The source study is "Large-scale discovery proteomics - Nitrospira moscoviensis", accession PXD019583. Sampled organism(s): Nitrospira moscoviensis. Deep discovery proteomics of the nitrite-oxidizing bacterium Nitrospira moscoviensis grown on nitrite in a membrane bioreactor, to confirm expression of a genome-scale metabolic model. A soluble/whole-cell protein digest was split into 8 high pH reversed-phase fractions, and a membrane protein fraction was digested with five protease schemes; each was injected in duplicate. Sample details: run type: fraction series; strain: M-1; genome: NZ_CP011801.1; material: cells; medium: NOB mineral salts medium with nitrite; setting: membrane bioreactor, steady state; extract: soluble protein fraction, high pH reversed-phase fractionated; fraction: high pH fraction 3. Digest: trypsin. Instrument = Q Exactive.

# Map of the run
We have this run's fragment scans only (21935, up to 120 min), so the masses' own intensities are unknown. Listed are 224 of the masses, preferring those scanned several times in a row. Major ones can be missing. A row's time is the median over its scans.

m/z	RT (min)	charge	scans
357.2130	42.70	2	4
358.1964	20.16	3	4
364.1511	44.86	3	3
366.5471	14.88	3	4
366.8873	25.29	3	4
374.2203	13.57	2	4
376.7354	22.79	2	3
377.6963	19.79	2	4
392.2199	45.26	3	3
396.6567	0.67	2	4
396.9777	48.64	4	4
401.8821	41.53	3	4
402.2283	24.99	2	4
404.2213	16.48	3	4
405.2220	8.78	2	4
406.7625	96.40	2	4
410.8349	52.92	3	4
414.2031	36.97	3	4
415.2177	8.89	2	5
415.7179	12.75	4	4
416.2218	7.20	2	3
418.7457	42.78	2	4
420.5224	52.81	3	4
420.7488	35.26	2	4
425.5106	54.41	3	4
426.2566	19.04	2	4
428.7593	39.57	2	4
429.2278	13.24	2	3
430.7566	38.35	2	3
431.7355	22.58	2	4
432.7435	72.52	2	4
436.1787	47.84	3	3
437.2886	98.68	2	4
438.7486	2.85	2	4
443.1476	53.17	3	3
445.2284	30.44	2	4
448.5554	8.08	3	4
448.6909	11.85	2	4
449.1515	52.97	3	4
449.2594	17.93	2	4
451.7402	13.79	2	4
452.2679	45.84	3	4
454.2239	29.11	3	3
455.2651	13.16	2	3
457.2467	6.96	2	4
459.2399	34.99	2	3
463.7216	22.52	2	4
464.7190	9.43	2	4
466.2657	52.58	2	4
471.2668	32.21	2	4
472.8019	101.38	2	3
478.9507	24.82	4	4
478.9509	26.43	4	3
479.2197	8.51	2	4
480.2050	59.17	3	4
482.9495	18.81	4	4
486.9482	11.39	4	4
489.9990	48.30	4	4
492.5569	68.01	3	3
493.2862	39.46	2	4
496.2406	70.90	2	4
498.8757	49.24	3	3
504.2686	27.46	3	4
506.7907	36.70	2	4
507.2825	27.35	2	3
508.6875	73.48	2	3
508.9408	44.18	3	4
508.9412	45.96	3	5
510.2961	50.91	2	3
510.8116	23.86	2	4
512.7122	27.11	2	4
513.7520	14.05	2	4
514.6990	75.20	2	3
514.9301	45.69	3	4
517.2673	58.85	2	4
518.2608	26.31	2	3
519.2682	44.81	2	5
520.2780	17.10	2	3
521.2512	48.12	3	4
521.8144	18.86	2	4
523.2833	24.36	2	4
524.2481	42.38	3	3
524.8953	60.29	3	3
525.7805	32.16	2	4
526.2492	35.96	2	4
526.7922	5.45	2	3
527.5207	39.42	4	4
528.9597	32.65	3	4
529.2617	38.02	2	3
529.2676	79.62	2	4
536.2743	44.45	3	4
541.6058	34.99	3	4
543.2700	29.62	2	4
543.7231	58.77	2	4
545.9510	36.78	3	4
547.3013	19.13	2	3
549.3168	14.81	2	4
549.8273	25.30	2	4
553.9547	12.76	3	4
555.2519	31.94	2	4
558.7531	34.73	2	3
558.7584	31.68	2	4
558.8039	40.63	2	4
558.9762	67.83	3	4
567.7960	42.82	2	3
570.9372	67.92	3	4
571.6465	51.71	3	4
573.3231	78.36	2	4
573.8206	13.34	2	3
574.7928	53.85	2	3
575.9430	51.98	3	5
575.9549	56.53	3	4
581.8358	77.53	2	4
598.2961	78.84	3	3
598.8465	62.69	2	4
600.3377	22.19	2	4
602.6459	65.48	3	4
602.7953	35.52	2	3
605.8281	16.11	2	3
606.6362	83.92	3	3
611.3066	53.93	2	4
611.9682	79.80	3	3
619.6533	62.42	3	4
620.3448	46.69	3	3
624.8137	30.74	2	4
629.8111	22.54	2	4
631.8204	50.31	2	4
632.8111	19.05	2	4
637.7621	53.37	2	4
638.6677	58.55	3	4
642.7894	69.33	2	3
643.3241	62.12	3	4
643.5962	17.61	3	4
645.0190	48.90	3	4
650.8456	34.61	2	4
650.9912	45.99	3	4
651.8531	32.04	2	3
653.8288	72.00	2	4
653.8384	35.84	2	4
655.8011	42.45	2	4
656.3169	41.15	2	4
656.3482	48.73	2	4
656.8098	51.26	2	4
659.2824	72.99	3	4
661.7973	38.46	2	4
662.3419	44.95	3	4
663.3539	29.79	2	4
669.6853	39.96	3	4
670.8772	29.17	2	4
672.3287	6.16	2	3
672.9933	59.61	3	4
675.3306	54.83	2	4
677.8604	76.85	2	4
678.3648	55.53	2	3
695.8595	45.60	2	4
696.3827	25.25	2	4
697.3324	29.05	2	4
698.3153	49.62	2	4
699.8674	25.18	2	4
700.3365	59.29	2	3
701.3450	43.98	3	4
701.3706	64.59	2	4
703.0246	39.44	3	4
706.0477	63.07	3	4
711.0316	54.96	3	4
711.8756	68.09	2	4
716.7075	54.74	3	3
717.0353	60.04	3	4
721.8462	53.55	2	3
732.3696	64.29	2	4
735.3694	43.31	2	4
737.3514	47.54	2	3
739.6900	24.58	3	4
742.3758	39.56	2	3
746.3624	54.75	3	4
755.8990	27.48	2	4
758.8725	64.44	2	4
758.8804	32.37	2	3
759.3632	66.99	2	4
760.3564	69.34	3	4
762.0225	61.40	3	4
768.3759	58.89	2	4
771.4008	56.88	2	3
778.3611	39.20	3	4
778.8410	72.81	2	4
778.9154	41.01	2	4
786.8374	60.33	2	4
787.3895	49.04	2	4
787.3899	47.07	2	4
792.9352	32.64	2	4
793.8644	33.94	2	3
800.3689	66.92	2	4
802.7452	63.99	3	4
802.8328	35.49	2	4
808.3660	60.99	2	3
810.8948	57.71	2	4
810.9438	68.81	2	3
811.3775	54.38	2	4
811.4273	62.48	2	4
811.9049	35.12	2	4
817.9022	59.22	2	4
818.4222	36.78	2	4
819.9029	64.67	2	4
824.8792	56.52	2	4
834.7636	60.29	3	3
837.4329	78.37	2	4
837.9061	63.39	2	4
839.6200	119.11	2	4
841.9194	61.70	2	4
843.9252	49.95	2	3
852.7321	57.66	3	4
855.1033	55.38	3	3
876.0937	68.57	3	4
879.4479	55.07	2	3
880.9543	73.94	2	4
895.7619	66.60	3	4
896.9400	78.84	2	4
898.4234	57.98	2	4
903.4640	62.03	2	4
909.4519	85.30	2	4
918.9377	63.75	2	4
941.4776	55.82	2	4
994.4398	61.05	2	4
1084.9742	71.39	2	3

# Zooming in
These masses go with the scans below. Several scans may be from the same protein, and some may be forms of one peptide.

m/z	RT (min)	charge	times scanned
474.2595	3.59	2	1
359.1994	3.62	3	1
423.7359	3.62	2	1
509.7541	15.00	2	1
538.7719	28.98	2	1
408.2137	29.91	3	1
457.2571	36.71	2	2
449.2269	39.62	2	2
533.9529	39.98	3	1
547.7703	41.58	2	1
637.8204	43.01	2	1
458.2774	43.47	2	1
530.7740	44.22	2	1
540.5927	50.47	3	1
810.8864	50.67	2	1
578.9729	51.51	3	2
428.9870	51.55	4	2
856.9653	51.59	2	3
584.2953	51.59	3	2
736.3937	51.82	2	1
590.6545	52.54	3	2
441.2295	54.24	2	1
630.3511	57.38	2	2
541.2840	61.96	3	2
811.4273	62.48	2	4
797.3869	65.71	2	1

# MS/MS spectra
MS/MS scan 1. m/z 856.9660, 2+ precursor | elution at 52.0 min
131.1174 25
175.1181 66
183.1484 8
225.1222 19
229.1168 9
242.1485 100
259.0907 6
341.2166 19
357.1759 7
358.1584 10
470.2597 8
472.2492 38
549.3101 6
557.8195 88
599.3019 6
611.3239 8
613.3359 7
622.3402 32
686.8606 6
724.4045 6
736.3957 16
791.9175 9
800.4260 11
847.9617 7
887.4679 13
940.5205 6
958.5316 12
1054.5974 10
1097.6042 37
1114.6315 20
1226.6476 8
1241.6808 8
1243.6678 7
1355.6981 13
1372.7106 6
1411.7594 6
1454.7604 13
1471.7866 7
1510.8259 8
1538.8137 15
Matched peaks: y1 = 175.1181, b2-NH3 = 225.1222, int(VE) = 229.1168, b2 = 242.1485, int(EE) = 259.0907, b3 = 341.2166, int(QVE) = 357.1759, int(VEE) = 358.1584, b4 = 470.2597, y4 = 472.2492, y9-NH3++ = 549.3101, y9++ = 557.8195, b5 = 599.3019, y5-NH3 = 611.3239, y10-H2O++ = 613.3359, y10++ = 622.3402, y11++ = 686.8606, y6-NH3 = 724.4045, y12++ = 736.3957, y13-NH3++ = 791.9175, y13++ = 800.4260, prec-H2O++ = 847.9617, y7-NH3 = 887.4679, y9-NH3 = 1097.6042, y9 = 1114.6315, y10-NH3 = 1226.6476, b10 = 1241.6808, y10 = 1243.6678, y11-NH3 = 1355.6981, y11 = 1372.7106, y12-NH3 = 1454.7604, y12 = 1471.7866, a13 = 1510.8259, b13 = 1538.8137
Putative IDs: {"IQVEEPIYIRPAER": 0.99}
From: Putative Nitrite oxidoreductase, beta subunit (NITMOv2_4533, A0A0K2GJX9)

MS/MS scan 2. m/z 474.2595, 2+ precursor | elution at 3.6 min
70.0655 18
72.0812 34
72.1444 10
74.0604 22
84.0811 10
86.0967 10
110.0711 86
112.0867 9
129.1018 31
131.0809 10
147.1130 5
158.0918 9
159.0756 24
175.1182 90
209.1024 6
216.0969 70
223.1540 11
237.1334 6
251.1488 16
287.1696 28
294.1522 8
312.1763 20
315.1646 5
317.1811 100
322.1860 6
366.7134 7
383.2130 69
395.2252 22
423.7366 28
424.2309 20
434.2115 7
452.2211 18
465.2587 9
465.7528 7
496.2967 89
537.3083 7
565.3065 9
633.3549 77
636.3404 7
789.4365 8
Matched peaks: immonium V = 72.0812, a1 = 74.0604, immonium L/I = 86.0967, immonium H = 110.0711, immonium R-NH3 = 112.0867, a2 = 131.0809, y1-NH3 = 158.0918, b2 = 159.0756, y1 = 175.1182, int(AH) = 209.1024, b3 = 216.0969, int(HL-CO) = 223.1540, int(VH) = 237.1334, int(HL) = 251.1488, a4 = 287.1696, int(GVH) = 294.1522, y2 = 312.1763, b4 = 315.1646, y5++ = 317.1811, int(HLA) = 322.1860, y6++ = 366.7134, y3 = 383.2130, y7++ = 395.2252, y8++ = 423.7366, a5 = 424.2309, b5-H2O = 434.2115, b5 = 452.2211, prec-H2O++ = 465.2587, y4 = 496.2967, a6 = 537.3083, b6 = 565.3065, y5 = 633.3549, b7 = 636.3404, y7 = 789.4365
Putative IDs: {"TGGVHLAHR": 0.99}
From: Bifunctional protein PyrR (pyrR, A0A0K2GFJ4)

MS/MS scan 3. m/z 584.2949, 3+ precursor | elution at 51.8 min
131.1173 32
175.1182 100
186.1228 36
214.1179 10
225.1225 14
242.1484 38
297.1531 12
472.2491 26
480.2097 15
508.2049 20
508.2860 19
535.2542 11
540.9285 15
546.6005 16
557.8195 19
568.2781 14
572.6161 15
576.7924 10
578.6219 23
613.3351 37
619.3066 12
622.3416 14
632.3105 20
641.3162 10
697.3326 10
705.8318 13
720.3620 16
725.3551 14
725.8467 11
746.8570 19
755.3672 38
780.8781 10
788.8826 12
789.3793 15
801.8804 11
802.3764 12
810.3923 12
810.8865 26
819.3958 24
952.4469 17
Compared with scan 1, the neutral mass is about 37.95 Da heavier. Recurring here: scan 1's b2, y1, y4, y9++ and y10++. Shifted by that mass, divided by the ion's charge: that scan's b4 to 508.2049, y11++ to 705.8318, y12++ to 755.3672, y13++ to 819.3958.
Matched peaks: y1 = 175.1182, b2-NH3 = 225.1225, b2 = 242.1484, y4 = 472.2491, a4 = 480.2097, b4 = 508.2049, y13+++ = 546.6005, y9++ = 557.8195, prec-NH3+++ = 578.6219, y10-H2O++ = 613.3351, y10++ = 622.3416, y11++ = 705.8318, y12-NH3++ = 746.8570, y12++ = 755.3672, b13++ = 788.8826, b13++ iso1 = 789.3793, y13-H2O++ = 810.3923, y13-NH3++ = 810.8865, y13++ = 819.3958
Putative IDs: {"IQVEEPIYIRPAER with a calcium ion in place of two protons (+37.947 Da); the site is not settled": 0.90}
From: Putative Nitrite oxidoreductase, beta subunit (NITMOv2_4533, A0A0K2GJX9)

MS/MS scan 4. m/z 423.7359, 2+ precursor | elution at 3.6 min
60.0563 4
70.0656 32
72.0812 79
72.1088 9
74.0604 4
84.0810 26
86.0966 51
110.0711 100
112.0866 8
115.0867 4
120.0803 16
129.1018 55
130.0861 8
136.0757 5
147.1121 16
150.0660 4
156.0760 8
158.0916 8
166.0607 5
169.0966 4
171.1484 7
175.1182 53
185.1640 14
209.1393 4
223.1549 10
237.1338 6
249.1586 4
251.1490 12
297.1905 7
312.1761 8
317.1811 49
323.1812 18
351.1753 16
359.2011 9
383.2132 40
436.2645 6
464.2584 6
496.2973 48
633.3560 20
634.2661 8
Compared with scan 2, the neutral mass is about 101.05 Da lighter. Shared peaks include that scan's y1, y2, y3, y4, y5 and y5++. Moved by the same mass: that scan's b5 to 351.1753 (b4 here), b6 to 464.2584 (b5 here).
Matched peaks: immonium V = 72.0812, immonium L/I = 86.0966, immonium H = 110.0711, immonium R-NH3 = 112.0866, y1-NH3 = 158.0916, y1 = 175.1182, int(VH-CO) = 209.1393, int(HL-CO) = 223.1549, int(VH) = 237.1338, int(HL) = 251.1490, y2 = 312.1761, y5++ = 317.1811, a4 = 323.1812, b4 = 351.1753, y3 = 383.2132, a5 = 436.2645, b5 = 464.2584, y4 = 496.2973, y5 = 633.3560
Putative IDs: {"GGVHLAHR": 0.99}
From: Bifunctional protein PyrR (pyrR, A0A0K2GFJ4)

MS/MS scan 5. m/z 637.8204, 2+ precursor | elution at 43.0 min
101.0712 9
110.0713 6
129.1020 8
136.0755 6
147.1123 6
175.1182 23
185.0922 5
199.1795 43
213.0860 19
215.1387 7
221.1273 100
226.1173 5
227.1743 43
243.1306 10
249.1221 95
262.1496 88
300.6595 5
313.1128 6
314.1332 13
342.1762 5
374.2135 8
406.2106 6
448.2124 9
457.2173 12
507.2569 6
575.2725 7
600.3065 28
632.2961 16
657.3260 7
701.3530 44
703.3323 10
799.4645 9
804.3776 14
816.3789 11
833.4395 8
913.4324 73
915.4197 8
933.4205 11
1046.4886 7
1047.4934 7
Matched peaks: immonium Q = 101.0712, y1 = 175.1182, int(PD-CO) = 185.0922, int(PD) = 213.0860, a2 = 221.1273, b2 = 249.1221, y5++ = 300.6595, int(PDT) = 314.1332, y6-H2O++ = 342.1762, y3 = 374.2135, y8-H2O++ = 448.2124, y8++ = 457.2173, y5 = 600.3065, b6-H2O = 657.3260, y6 = 701.3530, y7 = 816.3789, y8 = 913.4324
Putative IDs: {"TFIPDTPEAQR": 0.99}
From: Transcriptional regulator, NifA subfamily, Fis Family (NITMOv2_4005, A0A0K2GHP8)

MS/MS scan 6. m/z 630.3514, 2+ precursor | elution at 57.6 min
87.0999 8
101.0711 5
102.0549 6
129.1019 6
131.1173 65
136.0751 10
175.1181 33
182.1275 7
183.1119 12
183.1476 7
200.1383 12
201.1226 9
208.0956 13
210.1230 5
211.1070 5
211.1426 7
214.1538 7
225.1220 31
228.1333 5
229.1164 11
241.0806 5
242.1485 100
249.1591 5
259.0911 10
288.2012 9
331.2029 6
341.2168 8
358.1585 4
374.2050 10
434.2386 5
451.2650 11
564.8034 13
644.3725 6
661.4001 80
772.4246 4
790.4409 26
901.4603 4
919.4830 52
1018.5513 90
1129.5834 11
Compared with scan 1, this peptide measures about 453.23 Da lighter. Recurring here: that scan's b2, b3 and y1. Moved by the same mass, divided by the ion's charge: that scan's y9 to 661.4001 (y5 here), y9++ to 331.2029 (y5++ here), y10 to 790.4409 (y6 here), y11 to 919.4830 (y7 here), y12 to 1018.5513 (y8 here).
Matched peaks: immonium Q = 101.0711, immonium E = 102.0549, immonium Y = 136.0751, y1 = 175.1181, int(PI-CO) = 183.1476, int(QV-CO) = 200.1383, int(VE-CO) = 201.1226, int(VE-H2O) = 211.1070, int(PI) = 211.1426, a2 = 214.1538, b2-NH3 = 225.1220, int(QV) = 228.1333, int(VE) = 229.1164, int(EE-H2O) = 241.0806, b2 = 242.1485, int(EE) = 259.0911, y2 = 288.2012, y5++ = 331.2029, b3 = 341.2168, int(VEE) = 358.1585, int(PIY) = 374.2050, y3-NH3 = 434.2386, y3 = 451.2650, y9-H2O++ = 564.8034, y5-NH3 = 644.3725, y5 = 661.4001, y6-H2O = 772.4246, y6 = 790.4409, y7 = 919.4830, y8 = 1018.5513, y9-NH3 = 1129.5834
Putative IDs: {"IQVEEPIYIR": 0.99}
From: Putative Nitrite oxidoreductase, beta subunit (NITMOv2_4533, A0A0K2GJX9)

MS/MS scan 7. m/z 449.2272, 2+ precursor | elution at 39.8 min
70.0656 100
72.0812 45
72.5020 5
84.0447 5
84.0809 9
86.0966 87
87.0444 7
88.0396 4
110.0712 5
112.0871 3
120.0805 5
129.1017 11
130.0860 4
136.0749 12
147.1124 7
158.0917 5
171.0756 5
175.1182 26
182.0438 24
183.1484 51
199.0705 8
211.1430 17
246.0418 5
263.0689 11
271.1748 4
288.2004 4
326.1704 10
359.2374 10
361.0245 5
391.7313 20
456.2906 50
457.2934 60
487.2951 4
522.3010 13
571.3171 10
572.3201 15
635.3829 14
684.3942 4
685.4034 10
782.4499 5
Matched peaks: immonium L/I = 86.0966, a1 = 88.0396, immonium R-NH3 = 112.0871, immonium Y = 136.0749, y1-NH3 = 158.0917, y1 = 175.1182, b2-CH4SO = 199.0705, b2 = 263.0689, y2-NH3 = 271.1748, y2 = 288.2004, y3 = 359.2374, y4 = 522.3010, y5 = 635.3829
Putative IDs: {"DM[+15.9949]LYALR": 0.99}
From: DUF1844 domain-containing protein (NITMOv2_1111, A0A0K2GAC3)

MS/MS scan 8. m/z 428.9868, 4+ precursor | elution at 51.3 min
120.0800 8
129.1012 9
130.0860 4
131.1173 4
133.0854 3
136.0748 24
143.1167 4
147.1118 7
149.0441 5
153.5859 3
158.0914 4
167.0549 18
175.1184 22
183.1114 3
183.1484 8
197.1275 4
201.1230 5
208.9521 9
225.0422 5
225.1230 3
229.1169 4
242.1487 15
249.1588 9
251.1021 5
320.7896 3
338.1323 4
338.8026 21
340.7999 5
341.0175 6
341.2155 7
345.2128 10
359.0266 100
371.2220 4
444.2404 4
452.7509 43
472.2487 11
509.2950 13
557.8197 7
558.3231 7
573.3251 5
The same neutral mass as scan 1, at another charge. The peaks in common include scan 1's b2, b3, y1, y4 and y9++.
Matched peaks: immonium Y = 136.0748, y1-NH3 = 158.0914, y1 = 175.1184, b2-NH3 = 225.1230, b2 = 242.1487, b3 = 341.2155, y6++ = 371.2220, y7-NH3++ = 444.2404, y7++ = 452.7509, y4 = 472.2487, y8++ = 509.2950, y9++ = 557.8197, y9++ iso1 = 558.3231
Putative IDs: {"IQVEEPIYIRPAER": 0.99}
From: Putative Nitrite oxidoreductase, beta subunit (NITMOv2_4533, A0A0K2GJX9)

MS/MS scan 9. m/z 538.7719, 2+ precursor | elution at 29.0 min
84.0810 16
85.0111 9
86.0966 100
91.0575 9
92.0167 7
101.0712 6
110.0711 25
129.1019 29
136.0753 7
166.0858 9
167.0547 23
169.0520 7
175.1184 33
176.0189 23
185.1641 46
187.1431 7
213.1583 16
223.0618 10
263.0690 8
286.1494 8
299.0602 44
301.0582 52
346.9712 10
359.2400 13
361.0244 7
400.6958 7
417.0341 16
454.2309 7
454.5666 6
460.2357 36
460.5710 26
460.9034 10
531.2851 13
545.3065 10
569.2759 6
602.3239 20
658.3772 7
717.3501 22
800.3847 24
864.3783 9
Matched peaks: immonium L/I = 86.0966, y1 = 175.1184, a2 = 185.1641, b2 = 213.1583, y3 = 359.2400, y5 = 531.2851, y6 = 602.3239, y7 = 717.3501, y8-CH4SO = 800.3847, y8 = 864.3783
Putative IDs: {"LVM[+15.9949]DAGDIAR": 0.99}
From: Bifunctional protein PyrR (pyrR, A0A0K2GFJ4)

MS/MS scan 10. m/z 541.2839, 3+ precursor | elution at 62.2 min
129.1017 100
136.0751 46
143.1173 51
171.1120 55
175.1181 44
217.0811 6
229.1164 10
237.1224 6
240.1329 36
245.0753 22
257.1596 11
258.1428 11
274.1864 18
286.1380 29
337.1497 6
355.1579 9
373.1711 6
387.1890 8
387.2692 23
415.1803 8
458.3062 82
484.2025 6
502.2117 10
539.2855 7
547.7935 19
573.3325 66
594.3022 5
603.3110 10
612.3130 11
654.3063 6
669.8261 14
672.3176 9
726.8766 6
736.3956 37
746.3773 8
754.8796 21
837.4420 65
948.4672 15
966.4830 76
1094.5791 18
Matched peaks: immonium Y = 136.0751, a2 = 143.1173, b2 = 171.1120, y1 = 175.1181, int(DE-CO) = 217.0811, int(LD) = 229.1164, int(EK-H2O) = 240.1329, int(DE) = 245.0753, y2-NH3 = 257.1596, int(EK) = 258.1428, y2 = 274.1864, int(GLD) = 286.1380, int(DEK-H2O) = 355.1579, int(DEK) = 373.1711, y3 = 387.2692, int(GLDE) = 415.1803, y4 = 458.3062, int(DEKE) = 502.2117, y9-NH3++ = 539.2855, y9++ = 547.7935, y5 = 573.3325, y10-H2O++ = 603.3110, y10++ = 612.3130, y11++ = 669.8261, y6 = 736.3956, y13++ = 754.8796, y7 = 837.4420, y8-H2O = 948.4672, y8 = 966.4830, y9 = 1094.5791
Putative IDs: {"LGLDEKETYDALVR": 0.99}
From: C-methyltransferase (NITMOv2_3502, A0A0K2GGB2)

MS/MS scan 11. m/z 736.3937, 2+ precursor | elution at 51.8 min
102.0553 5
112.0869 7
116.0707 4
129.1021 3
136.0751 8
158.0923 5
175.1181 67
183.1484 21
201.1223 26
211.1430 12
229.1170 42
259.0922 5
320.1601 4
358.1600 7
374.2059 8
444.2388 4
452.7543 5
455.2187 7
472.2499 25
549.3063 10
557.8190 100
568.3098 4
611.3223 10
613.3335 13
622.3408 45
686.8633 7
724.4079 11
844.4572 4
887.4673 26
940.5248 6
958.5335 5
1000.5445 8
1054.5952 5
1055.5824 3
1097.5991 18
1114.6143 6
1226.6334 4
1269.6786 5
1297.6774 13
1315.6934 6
Against scan 1, this peptide measures about 241.14 Da lighter. Recurring here: that scan's y1, y4, y9++, y10++ and y11++. Shifted by that mass: scan 1's b4 to 229.1170 (b2 here), b5 to 358.1600 (b3 here), b10 to 1000.5445 (b8 here), b13 to 1297.6774 (b11 here).
Matched peaks: immonium E = 102.0553, immonium R-NH3 = 112.0869, immonium Y = 136.0751, y1-NH3 = 158.0923, y1 = 175.1181, int(PI-CO) = 183.1484, a2 = 201.1223, int(PI) = 211.1430, b2 = 229.1170, int(EE) = 259.0922, b3 = 358.1600, int(PIY) = 374.2059, y7-NH3++ = 444.2388, y7++ = 452.7543, b4 = 455.2187, y4 = 472.2499, b9++ = 549.3063, y9++ = 557.8190, y5-NH3 = 611.3223, y10-H2O++ = 613.3335, y10++ = 622.3408, y11++ = 686.8633, y6-NH3 = 724.4079, b7 = 844.4572, y7-NH3 = 887.4673, b8 = 1000.5445, b9 = 1097.5991, y10-NH3 = 1226.6334, a11 = 1269.6786, b11 = 1297.6774
Putative IDs: {"VEEPIYIRPAER": 0.99}
From: Putative Nitrite oxidoreductase, beta subunit (NITMOv2_4533, A0A0K2GJX9)

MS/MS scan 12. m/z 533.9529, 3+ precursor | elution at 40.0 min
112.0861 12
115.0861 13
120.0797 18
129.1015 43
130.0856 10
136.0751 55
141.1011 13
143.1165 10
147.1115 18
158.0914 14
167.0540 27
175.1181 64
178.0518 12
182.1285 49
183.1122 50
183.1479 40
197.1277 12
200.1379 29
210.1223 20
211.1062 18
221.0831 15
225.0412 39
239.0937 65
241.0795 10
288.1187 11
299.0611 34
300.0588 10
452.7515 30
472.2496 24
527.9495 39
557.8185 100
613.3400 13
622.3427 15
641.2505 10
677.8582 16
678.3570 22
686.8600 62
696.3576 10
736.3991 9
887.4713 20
Against scan 1, the neutral mass is about 113.08 Da lighter. Recurring here: that scan's y1, y4, y9++, y10++, y11++ and y12++.
Matched peaks: immonium R-NH3 = 112.0861, immonium Y = 136.0751, y1-NH3 = 158.0914, y1 = 175.1181, a2 = 200.1379, b2-H2O = 210.1223, b2-NH3 = 211.1062, y7++ = 452.7515, y4 = 472.2496, prec-H2O+++ = 527.9495, y9++ = 557.8185, b10++ = 613.3400, y10++ = 622.3427, y11-H2O++ = 677.8582, y11-H2O++ iso1 = 678.3570, y11++ = 686.8600, b6 = 696.3576, y12++ = 736.3991, y7-NH3 = 887.4713
Putative IDs: {"QVEEPIYIRPAER": 0.99}
From: Putative Nitrite oxidoreductase, beta subunit (NITMOv2_4533, A0A0K2GJX9)

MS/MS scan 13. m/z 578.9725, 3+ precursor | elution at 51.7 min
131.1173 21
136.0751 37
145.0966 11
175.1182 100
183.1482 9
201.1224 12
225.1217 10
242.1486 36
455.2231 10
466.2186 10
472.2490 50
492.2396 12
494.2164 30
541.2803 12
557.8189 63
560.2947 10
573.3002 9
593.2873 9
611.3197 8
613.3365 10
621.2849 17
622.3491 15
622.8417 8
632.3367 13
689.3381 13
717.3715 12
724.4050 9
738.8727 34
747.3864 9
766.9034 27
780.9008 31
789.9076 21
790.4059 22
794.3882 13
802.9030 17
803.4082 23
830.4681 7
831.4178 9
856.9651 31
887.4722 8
Matched peaks: immonium Y = 136.0751, y1 = 175.1182, b2-NH3 = 225.1217, b2 = 242.1486, y4-NH3 = 455.2231, y4 = 472.2490, b4 = 492.2396, y13+++ = 541.2803, y9++ = 557.8189, prec-NH3+++ = 573.3002, a5 = 593.2873, y5-NH3 = 611.3197, y10-H2O++ = 613.3365, b5 = 621.2849, b10++ = 632.3367, y11-NH3++ = 689.3381, y6-NH3 = 724.4050, y12-NH3++ = 738.8727, y12++ = 747.3864, b13++ = 780.9008, y13-NH3++ = 802.9030, y13-NH3++ iso1 = 803.4082, b7 = 831.4178, y7-NH3 = 887.4722
Putative IDs: {"IQVEEPIYIRPAER with a sodium ion in place of a proton (+21.982 Da); the site is not settled": 0.40, "something unlisted": 0.60}
From: Putative Nitrite oxidoreductase, beta subunit (NITMOv2_4533, A0A0K2GJX9), if the peptide is right

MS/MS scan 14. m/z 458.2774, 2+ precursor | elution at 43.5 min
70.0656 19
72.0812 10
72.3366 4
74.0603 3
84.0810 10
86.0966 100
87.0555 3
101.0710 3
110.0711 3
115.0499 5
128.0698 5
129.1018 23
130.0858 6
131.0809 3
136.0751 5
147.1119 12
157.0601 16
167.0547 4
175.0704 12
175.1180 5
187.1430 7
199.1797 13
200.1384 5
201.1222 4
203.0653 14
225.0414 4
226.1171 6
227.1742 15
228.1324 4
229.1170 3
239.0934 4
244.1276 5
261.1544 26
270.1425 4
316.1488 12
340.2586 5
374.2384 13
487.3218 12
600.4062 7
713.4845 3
Matched peaks: immonium K-NH3 = 84.0810, immonium L/I = 86.0966, immonium N = 87.0555, y1-H2O = 129.1018, y1-NH3 = 130.0858, y1 = 147.1119, a2 = 175.0704, int(LL-CO) = 199.1797, int(IN-CO) = 200.1384, int(DL-CO) = 201.1222, b2 = 203.0653, int(LL) = 227.1742, int(IN) = 228.1324, int(DL) = 229.1170, y2-NH3 = 244.1276, y2 = 261.1544, b3 = 316.1488, int(LLI) = 340.2586, y3 = 374.2384, y4 = 487.3218, y5 = 600.4062, y6 = 713.4845
Putative IDs: {"SDLLIINK": 0.99}
From: Urease accessory protein UreG (ureG, A0A0K2G9S2)

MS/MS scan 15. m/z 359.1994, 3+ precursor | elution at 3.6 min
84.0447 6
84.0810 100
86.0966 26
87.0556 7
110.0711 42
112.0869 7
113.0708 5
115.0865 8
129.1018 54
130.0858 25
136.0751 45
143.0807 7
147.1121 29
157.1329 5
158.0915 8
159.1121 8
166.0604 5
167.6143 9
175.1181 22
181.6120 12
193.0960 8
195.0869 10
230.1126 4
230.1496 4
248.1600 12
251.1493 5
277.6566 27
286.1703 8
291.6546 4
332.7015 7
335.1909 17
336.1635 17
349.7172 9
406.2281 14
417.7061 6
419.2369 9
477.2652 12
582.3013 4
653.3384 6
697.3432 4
Matched peaks: immonium K-NH3 = 84.0810, immonium L/I = 86.0966, immonium H = 110.0711, int(AA-CO) = 115.0865, y1-H2O = 129.1018, y1-NH3 = 130.0858, immonium Y = 136.0751, int(AA) = 143.0807, y1 = 147.1121, b3-NH3++ = 181.6120, int(HG) = 195.0869, int(AAS) = 230.1126, y2-H2O = 230.1496, y2 = 248.1600, int(IH) = 251.1493, b5-NH3++ = 291.6546, y3 = 335.1909, y4 = 406.2281, y8++ = 417.7061, b4-NH3 = 419.2369, y5 = 477.2652, b5-NH3 = 582.3013, b6-NH3 = 653.3384, y7 = 697.3432
Putative IDs: {"KIHGYAASTK": 0.99}
From: C-methyltransferase (NITMOv2_3502, A0A0K2GGB2)

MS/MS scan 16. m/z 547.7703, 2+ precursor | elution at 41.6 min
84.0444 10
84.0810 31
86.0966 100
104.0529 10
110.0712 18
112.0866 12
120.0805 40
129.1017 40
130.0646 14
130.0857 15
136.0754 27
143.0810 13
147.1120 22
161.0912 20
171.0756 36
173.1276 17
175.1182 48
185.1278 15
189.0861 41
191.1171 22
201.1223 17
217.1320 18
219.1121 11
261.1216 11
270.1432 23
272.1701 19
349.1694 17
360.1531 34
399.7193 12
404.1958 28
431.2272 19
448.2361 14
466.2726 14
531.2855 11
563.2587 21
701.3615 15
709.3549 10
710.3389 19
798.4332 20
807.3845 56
Matched peaks: immonium K-NH3 = 84.0810, immonium F = 120.0805, y1-H2O = 129.1017, y1-NH3 = 130.0857, y1 = 147.1120, a2 = 161.0912, b2-H2O = 171.0756, b2 = 189.0861, b3-H2O = 270.1432, y3 = 349.1694, int(PFD) = 360.1531, y7++ = 404.1958, int(SVPF) = 431.2272, y4 = 448.2361, y5 = 563.2587, y6 = 710.3389, y7 = 807.3845
Putative IDs: {"TSVPFDVSDK": 0.99}
From: Bifunctional protein PyrR (pyrR, A0A0K2GFJ4)

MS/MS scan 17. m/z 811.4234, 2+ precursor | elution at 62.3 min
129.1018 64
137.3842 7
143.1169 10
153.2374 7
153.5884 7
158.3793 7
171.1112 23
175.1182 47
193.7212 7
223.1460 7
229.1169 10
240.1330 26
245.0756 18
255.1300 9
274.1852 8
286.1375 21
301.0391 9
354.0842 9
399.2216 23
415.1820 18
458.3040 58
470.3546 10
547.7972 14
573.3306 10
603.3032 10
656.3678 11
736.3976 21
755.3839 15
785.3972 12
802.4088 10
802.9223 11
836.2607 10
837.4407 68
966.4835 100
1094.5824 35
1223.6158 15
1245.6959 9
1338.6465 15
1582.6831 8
Same neutral mass as scan 10, in a different charge state and at about the same time. Recurring here: scan 10's y2, y4, y5, y6, y7, y8, y9 and y9++.
Matched peaks: a2 = 143.1169, b2 = 171.1112, y1 = 175.1182, int(LD) = 229.1169, int(DE) = 245.0756, y2 = 274.1852, int(GLD) = 286.1375, b4 = 399.2216, int(GLDE) = 415.1820, y4 = 458.3040, y9++ = 547.7972, y5 = 573.3306, y10-H2O++ = 603.3032, b6 = 656.3678, y6 = 736.3976, b7 = 785.3972, prec-H2O++ = 802.4088, prec-NH3++ = 802.9223, y7 = 837.4407, y8 = 966.4835, y9 = 1094.5824, y10 = 1223.6158, y11 = 1338.6465
Putative IDs: {"LGLDEKETYDALVR": 0.99}
From: C-methyltransferase (NITMOv2_3502, A0A0K2GGB2)

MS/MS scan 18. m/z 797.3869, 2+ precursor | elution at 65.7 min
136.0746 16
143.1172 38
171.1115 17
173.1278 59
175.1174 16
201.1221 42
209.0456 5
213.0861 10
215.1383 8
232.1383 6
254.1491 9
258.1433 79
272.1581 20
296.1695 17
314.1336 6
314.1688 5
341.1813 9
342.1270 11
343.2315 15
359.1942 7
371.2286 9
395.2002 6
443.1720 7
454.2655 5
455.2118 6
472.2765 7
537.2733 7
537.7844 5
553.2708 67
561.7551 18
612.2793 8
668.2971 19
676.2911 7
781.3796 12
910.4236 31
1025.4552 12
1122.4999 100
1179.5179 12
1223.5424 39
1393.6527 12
Matched peaks: immonium Y = 136.0746, int(LG-CO) = 143.1172, int(LG) = 171.1115, a2 = 173.1278, y1 = 175.1174, b2 = 201.1221, int(PD) = 213.0861, int(IT) = 215.1383, y2 = 232.1383, int(GIT-H2O) = 254.1491, b3 = 258.1433, int(GIT) = 272.1581, int(TPD) = 314.1336, int(PDE) = 342.1270, a4 = 343.2315, b4 = 371.2286, y3 = 395.2002, int(TPDE) = 443.1720, b5-H2O = 454.2655, int(PDEI) = 455.2118, b5 = 472.2765, y5 = 553.2708, y10++ = 561.7551, y11++ = 612.2793, y6 = 668.2971, y7 = 781.3796, y8 = 910.4236, y9 = 1025.4552, y10 = 1122.4999, y11 = 1223.5424, y13 = 1393.6527
Putative IDs: {"SLGITPDEIDGTYGR": 0.99}
From: Transcriptional regulator, NifA subfamily, Fis Family (NITMOv2_4005, A0A0K2GHP8)

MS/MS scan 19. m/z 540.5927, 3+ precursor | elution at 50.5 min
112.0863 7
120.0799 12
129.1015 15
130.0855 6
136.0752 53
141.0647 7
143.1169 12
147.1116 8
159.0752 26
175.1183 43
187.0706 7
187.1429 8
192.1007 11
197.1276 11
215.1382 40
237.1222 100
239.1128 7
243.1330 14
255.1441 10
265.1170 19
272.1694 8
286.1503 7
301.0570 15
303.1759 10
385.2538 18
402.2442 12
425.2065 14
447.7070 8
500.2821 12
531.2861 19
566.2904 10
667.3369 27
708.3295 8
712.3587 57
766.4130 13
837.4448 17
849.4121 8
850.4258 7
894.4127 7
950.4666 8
Matched peaks: immonium R-NH3 = 112.0863, immonium Y = 136.0752, y1 = 175.1183, int(EL-CO) = 215.1382, a2 = 237.1222, int(TH) = 239.1128, int(EL) = 243.1330, y2-NH3 = 255.1441, b2 = 265.1170, y2 = 272.1694, y3 = 385.2538, y7++ = 425.2065, y4 = 500.2821, y6 = 712.3587, y7 = 849.4121, y8 = 950.4666
Putative IDs: {"TYELYTHPDDLPR": 0.99}
From: histidine kinase (NITMOv2_0513, A0A0K2G7X2)

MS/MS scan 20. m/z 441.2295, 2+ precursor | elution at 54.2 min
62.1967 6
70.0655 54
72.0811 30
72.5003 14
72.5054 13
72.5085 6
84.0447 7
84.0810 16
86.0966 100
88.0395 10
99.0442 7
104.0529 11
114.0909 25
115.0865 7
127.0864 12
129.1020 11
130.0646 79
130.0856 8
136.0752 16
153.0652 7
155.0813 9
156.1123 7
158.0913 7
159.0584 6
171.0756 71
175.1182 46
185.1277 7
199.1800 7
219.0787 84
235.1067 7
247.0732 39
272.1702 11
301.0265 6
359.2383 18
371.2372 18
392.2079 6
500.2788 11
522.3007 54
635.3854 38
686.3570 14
Against scan 7, this peptide measures about 16.00 Da lighter. The peaks in common include scan 7's y1, y3, y4 and y5. Shifted by that mass: that scan's b2 to 247.0732.
Matched peaks: immonium L/I = 86.0966, a1 = 88.0395, immonium M = 104.0529, immonium Y = 136.0752, y1-NH3 = 158.0913, y1 = 175.1182, int(AL) = 185.1277, a2 = 219.0787, int(YA) = 235.1067, b2 = 247.0732, y3 = 359.2383, y4 = 522.3007, y5 = 635.3854
Putative IDs: {"DMLYALR": 0.95}
From: DUF1844 domain-containing protein (NITMOv2_1111, A0A0K2GAC3)

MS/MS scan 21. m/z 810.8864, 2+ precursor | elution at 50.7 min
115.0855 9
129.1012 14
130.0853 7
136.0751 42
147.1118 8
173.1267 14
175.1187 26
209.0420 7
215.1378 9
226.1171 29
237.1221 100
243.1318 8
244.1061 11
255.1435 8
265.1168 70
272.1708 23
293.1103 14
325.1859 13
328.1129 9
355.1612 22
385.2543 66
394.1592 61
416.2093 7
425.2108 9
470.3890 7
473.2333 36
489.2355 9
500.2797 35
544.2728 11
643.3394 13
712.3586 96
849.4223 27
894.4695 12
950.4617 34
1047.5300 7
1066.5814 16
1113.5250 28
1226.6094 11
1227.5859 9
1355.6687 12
Matched peaks: immonium Y = 136.0751, y1 = 175.1187, int(EL-CO) = 215.1378, a2 = 237.1221, int(EL) = 243.1318, y2-NH3 = 255.1435, b2 = 265.1168, y2 = 272.1708, int(YE) = 293.1103, int(PDD) = 328.1129, y3 = 385.2543, b3 = 394.1592, y7-H2O++ = 416.2093, y7++ = 425.2108, b4-H2O = 489.2355, y4 = 500.2797, y6 = 712.3586, y7 = 849.4223, y8 = 950.4617, y9 = 1113.5250, y10 = 1226.6094
Putative IDs: {"TYELYTHPDDLPR as its M+1 isotope": 0.99}
From: histidine kinase (NITMOv2_0513, A0A0K2G7X2)

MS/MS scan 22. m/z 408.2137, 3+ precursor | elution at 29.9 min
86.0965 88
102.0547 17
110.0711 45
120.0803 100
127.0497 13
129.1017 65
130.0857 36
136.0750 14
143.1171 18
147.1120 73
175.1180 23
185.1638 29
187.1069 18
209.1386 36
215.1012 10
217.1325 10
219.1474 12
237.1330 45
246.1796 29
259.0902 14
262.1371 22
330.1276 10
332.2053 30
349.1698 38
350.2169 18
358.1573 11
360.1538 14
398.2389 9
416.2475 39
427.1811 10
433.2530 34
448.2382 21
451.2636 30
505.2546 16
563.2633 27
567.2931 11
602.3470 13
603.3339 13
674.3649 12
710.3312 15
Relative to scan 16, the neutral mass is about 128.09 Da heavier. The peaks in common include that scan's y1, y3, y4, y5 and y6.
Matched peaks: immonium F = 120.0803, y1-H2O = 129.1017, y1-NH3 = 130.0857, y1 = 147.1120, y2 = 262.1371, y3 = 349.1698, int(PFD) = 360.1538, b4-H2O = 398.2389, b4 = 416.2475, y4 = 448.2382, y5 = 563.2633, y6 = 710.3312
Putative IDs: {"KTSVPFDVSDK": 0.99}
From: Bifunctional protein PyrR (pyrR, A0A0K2GFJ4)
Looks chimeric with: HVLTPAEEVVK, 3+, precursor 407.90. Ions: b2 = 237.1330, y2 = 246.1796, b3 = 350.2169, b4 = 451.2636, y5 = 603.3339, y6 = 674.3649

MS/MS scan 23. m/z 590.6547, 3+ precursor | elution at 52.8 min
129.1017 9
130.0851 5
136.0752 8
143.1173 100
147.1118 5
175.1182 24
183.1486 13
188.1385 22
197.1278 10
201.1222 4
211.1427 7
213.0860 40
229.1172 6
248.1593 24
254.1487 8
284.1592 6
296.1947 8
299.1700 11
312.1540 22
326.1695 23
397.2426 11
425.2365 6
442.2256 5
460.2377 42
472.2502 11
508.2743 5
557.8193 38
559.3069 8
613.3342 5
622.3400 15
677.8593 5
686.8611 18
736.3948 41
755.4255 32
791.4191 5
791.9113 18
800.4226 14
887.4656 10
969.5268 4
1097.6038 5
Against scan 8, this peptide measures about 57.02 Da heavier. Recurring here: that scan's y1, y4 and y9++. Shifted by that mass: that scan's b2 to 299.1700.
Matched peaks: immonium Y = 136.0752, a1 = 143.1173, y1 = 175.1182, int(PI-CO) = 183.1486, int(VE-CO) = 201.1222, int(PI) = 211.1427, int(VE) = 229.1172, b2 = 299.1700, y4 = 472.2502, y9++ = 557.8193, y10-H2O++ = 613.3342, y10++ = 622.3400, y11-H2O++ = 677.8593, y11++ = 686.8611, y12++ = 736.3948, y13-H2O++ = 791.4191, y13-NH3++ = 791.9113, y13++ = 800.4226, y7-NH3 = 887.4656, y9-NH3 = 1097.6038
Putative IDs: {"[+57.0215]-IQVEEPIYIRPAER": 0.85, "something unlisted": 0.15}
From: Putative Nitrite oxidoreductase, beta subunit (NITMOv2_4533, A0A0K2GJX9)

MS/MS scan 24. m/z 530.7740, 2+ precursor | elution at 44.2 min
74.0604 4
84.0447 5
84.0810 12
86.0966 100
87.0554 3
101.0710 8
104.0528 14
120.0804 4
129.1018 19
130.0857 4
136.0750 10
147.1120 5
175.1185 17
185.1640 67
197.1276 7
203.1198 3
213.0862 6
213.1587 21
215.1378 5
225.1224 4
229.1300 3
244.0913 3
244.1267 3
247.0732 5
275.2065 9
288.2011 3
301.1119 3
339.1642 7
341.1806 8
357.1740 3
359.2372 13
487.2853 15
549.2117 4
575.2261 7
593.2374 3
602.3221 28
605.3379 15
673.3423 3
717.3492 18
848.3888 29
Relative to scan 9, this peptide measures about 16.00 Da lighter. Shared peaks include that scan's b2, y1, y3, y6 and y7. Moved by the same mass: scan 9's y8 to 848.3888.
Matched peaks: immonium L/I = 86.0966, immonium M = 104.0528, y1 = 175.1185, a2 = 185.1640, b2 = 213.1587, y2-NH3 = 229.1300, int(DAG) = 244.0913, int(MD) = 247.0732, int(AGDI) = 357.1740, y3 = 359.2372, y6 = 602.3221, y7 = 717.3492, y8 = 848.3888
Putative IDs: {"LVMDAGDIAR": 0.99}
From: Bifunctional protein PyrR (pyrR, A0A0K2GFJ4)

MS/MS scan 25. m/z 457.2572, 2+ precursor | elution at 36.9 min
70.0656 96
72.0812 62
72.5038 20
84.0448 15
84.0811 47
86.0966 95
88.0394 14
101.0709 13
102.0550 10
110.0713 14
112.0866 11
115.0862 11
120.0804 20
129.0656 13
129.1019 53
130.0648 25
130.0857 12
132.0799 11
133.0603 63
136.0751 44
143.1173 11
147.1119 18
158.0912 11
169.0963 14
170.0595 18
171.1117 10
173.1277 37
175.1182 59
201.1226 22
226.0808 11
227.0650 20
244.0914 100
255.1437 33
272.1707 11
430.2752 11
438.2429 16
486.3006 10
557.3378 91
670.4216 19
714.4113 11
Matched peaks: immonium P = 70.0656, immonium Q-NH3 = 84.0448, immonium L/I = 86.0966, a1 = 88.0394, immonium Q = 101.0709, immonium R-NH3 = 112.0866, y1-NH3 = 158.0912, int(PA) = 169.0963, y1 = 175.1182, b2-H2O = 226.0808, b2-NH3 = 227.0650, b2 = 244.0914, y5 = 557.3378, y6 = 670.4216
Putative IDs: {"DQLPALTR": 0.90}
From: Glycosyl transferase, family 2 (NITMOv2_3872, A0A0K2GHC9)

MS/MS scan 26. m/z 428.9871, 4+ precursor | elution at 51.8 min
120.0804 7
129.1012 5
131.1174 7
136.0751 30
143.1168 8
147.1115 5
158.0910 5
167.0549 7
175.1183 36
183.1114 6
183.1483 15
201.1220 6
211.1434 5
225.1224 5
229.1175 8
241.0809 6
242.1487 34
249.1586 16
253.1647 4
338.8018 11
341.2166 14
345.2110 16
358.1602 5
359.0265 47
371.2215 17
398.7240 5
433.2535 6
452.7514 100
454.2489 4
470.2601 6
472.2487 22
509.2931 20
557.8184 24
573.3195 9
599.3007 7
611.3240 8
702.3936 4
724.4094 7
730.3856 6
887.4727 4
Same precursor as scan 8 and at about the same time. The peaks in common include that scan's b2, b3, y1, y4, y6++, y7++, y8++ and y9++.
Matched peaks: immonium Y = 136.0751, y1-NH3 = 158.0910, y1 = 175.1183, int(PI-CO) = 183.1483, int(VE-CO) = 201.1220, int(PI) = 211.1434, b2-NH3 = 225.1224, int(VE) = 229.1175, b2 = 242.1487, b3 = 341.2166, int(VEE) = 358.1602, y6++ = 371.2215, int(YIR) = 433.2535, y7++ = 452.7514, b4 = 470.2601, y4 = 472.2487, y8++ = 509.2931, y9++ = 557.8184, b5 = 599.3007, y5-NH3 = 611.3240, y6-NH3 = 724.4094, y7-NH3 = 887.4727
Putative IDs: {"IQVEEPIYIRPAER": 0.99}
From: Putative Nitrite oxidoreductase, beta subunit (NITMOv2_4533, A0A0K2GJX9)

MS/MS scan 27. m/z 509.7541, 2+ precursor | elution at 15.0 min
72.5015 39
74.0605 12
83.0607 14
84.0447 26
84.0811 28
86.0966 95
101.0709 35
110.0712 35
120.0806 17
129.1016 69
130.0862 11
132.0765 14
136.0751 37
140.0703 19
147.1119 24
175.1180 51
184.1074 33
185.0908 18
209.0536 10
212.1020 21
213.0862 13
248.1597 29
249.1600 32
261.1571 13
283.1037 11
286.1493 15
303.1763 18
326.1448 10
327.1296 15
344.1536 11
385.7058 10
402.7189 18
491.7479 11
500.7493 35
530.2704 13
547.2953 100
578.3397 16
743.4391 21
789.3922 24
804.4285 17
Matched peaks: immonium T = 74.0605, immonium Q-NH3 = 84.0447, a1 = 101.0709, immonium F = 120.0806, y1 = 175.1180, b2-H2O = 212.1020, b2-NH3 = 213.0862, y2-NH3 = 286.1493, y2 = 303.1763, b3-H2O = 326.1448, b3-NH3 = 327.1296, b3 = 344.1536, prec-H2O++ = 500.7493, y4-NH3 = 530.2704, y4 = 547.2953, y6 = 789.3922
Putative IDs: {"QTNQPFQR": 0.99}
From: Putative enzyme (NITMOv2_3378, A0A0K2GFN1)

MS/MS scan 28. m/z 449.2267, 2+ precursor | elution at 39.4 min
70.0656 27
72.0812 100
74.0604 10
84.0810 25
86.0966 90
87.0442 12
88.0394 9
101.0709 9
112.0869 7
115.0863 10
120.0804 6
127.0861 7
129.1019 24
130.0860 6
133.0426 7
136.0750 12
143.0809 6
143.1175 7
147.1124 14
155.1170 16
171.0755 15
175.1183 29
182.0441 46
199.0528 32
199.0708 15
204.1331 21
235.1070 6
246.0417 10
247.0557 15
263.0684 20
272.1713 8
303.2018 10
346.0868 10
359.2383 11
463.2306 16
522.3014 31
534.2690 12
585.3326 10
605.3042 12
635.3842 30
The same precursor as scan 7 and at about the same time. Recurring here: that scan's b2, y1, y3, y4 and y5.
Matched peaks: immonium L/I = 86.0966, a1 = 88.0394, immonium R-NH3 = 112.0869, immonium Y = 136.0750, y1 = 175.1183, b2-CH4SO = 199.0708, b2 = 263.0684, y3 = 359.2383, y4 = 522.3014, y5 = 635.3842
Putative IDs: {"DM[+15.9949]LYALR": 0.99}
From: DUF1844 domain-containing protein (NITMOv2_1111, A0A0K2GAC3)

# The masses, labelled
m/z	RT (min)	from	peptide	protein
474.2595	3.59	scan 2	TGGVHLAHR	pyrR
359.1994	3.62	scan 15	KIHGYAASTK	C-methyltransferase (A0A0K2GGB2)
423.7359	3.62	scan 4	GGVHLAHR	pyrR
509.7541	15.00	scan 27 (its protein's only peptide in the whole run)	QTNQPFQR	Putative enzyme (A0A0K2GFN1) (rests on one peptide)
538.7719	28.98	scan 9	LVM[+15.9949]DAGDIAR	pyrR
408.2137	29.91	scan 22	KTSVPFDVSDK	pyrR
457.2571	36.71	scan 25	DQLPALTR	Glycosyl transferase, family 2 (A0A0K2GHC9)
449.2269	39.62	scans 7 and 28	DM[+15.9949]LYALR	DUF1844 domain-containing protein (A0A0K2GAC3)
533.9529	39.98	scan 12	QVEEPIYIRPAER	Putative Nitrite oxidoreductase, beta subunit (A0A0K2GJX9)
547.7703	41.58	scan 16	TSVPFDVSDK	pyrR
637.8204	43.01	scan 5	TFIPDTPEAQR	Transcriptional regulator, NifA subfamily, Fis Family (A0A0K2GHP8)
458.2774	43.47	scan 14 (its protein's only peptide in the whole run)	SDLLIINK	ureG (rests on one peptide)
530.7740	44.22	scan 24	LVMDAGDIAR	pyrR
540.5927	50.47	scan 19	TYELYTHPDDLPR	histidine kinase (A0A0K2G7X2)
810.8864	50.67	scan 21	TYELYTHPDDLPR as its M+1 isotope	histidine kinase (A0A0K2G7X2)
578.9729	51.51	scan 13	IQVEEPIYIRPAER, carrying a sodium ion in place of a proton (+21.982 Da) at an undetermined site (only a guess)	Putative Nitrite oxidoreductase, beta subunit (A0A0K2GJX9), if the peptide is right
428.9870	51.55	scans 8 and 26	IQVEEPIYIRPAER	Putative Nitrite oxidoreductase, beta subunit (A0A0K2GJX9)
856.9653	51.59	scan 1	IQVEEPIYIRPAER	Putative Nitrite oxidoreductase, beta subunit (A0A0K2GJX9)
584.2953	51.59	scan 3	IQVEEPIYIRPAER with a calcium ion in place of two protons (+37.947 Da) (unlocalised)	Putative Nitrite oxidoreductase, beta subunit (A0A0K2GJX9)
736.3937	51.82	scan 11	VEEPIYIRPAER	Putative Nitrite oxidoreductase, beta subunit (A0A0K2GJX9)
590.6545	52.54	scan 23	[+57.0215]-IQVEEPIYIRPAER	Putative Nitrite oxidoreductase, beta subunit (A0A0K2GJX9)
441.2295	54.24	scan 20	DMLYALR	DUF1844 domain-containing protein (A0A0K2GAC3)
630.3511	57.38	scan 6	IQVEEPIYIR	Putative Nitrite oxidoreductase, beta subunit (A0A0K2GJX9)
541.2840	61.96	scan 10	LGLDEKETYDALVR	C-methyltransferase (A0A0K2GGB2)
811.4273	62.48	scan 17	LGLDEKETYDALVR	C-methyltransferase (A0A0K2GGB2)
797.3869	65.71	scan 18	SLGITPDEIDGTYGR	Transcriptional regulator, NifA subfamily, Fis Family (A0A0K2GHP8)

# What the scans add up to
- Scans 1, 3, 6, 8, 11, 12, 23 and 26: 4 peptides of Putative Nitrite oxidoreductase, beta subunit (NITMOv2_4533, A0A0K2GJX9). These scans cover residues 412-425 of its 429 residues. Scan 13 may belong here too.
- Scans 2, 4, 9, 16, 22 and 24: 5 peptides of Bifunctional protein PyrR (pyrR, A0A0K2GFJ4). These scans cover residues 14-23, 49-57 and 95-105 of its 186 residues.
- Scans 5 and 18: 2 peptides of Transcriptional regulator, NifA subfamily, Fis Family (NITMOv2_4005, A0A0K2GHP8). These scans cover residues 379-404 of its 797 residues.
- Scans 10, 15 and 17: 2 peptides of C-methyltransferase (NITMOv2_3502, A0A0K2GGB2). These scans cover residues 293-306 and 328-337 of its 425 residues.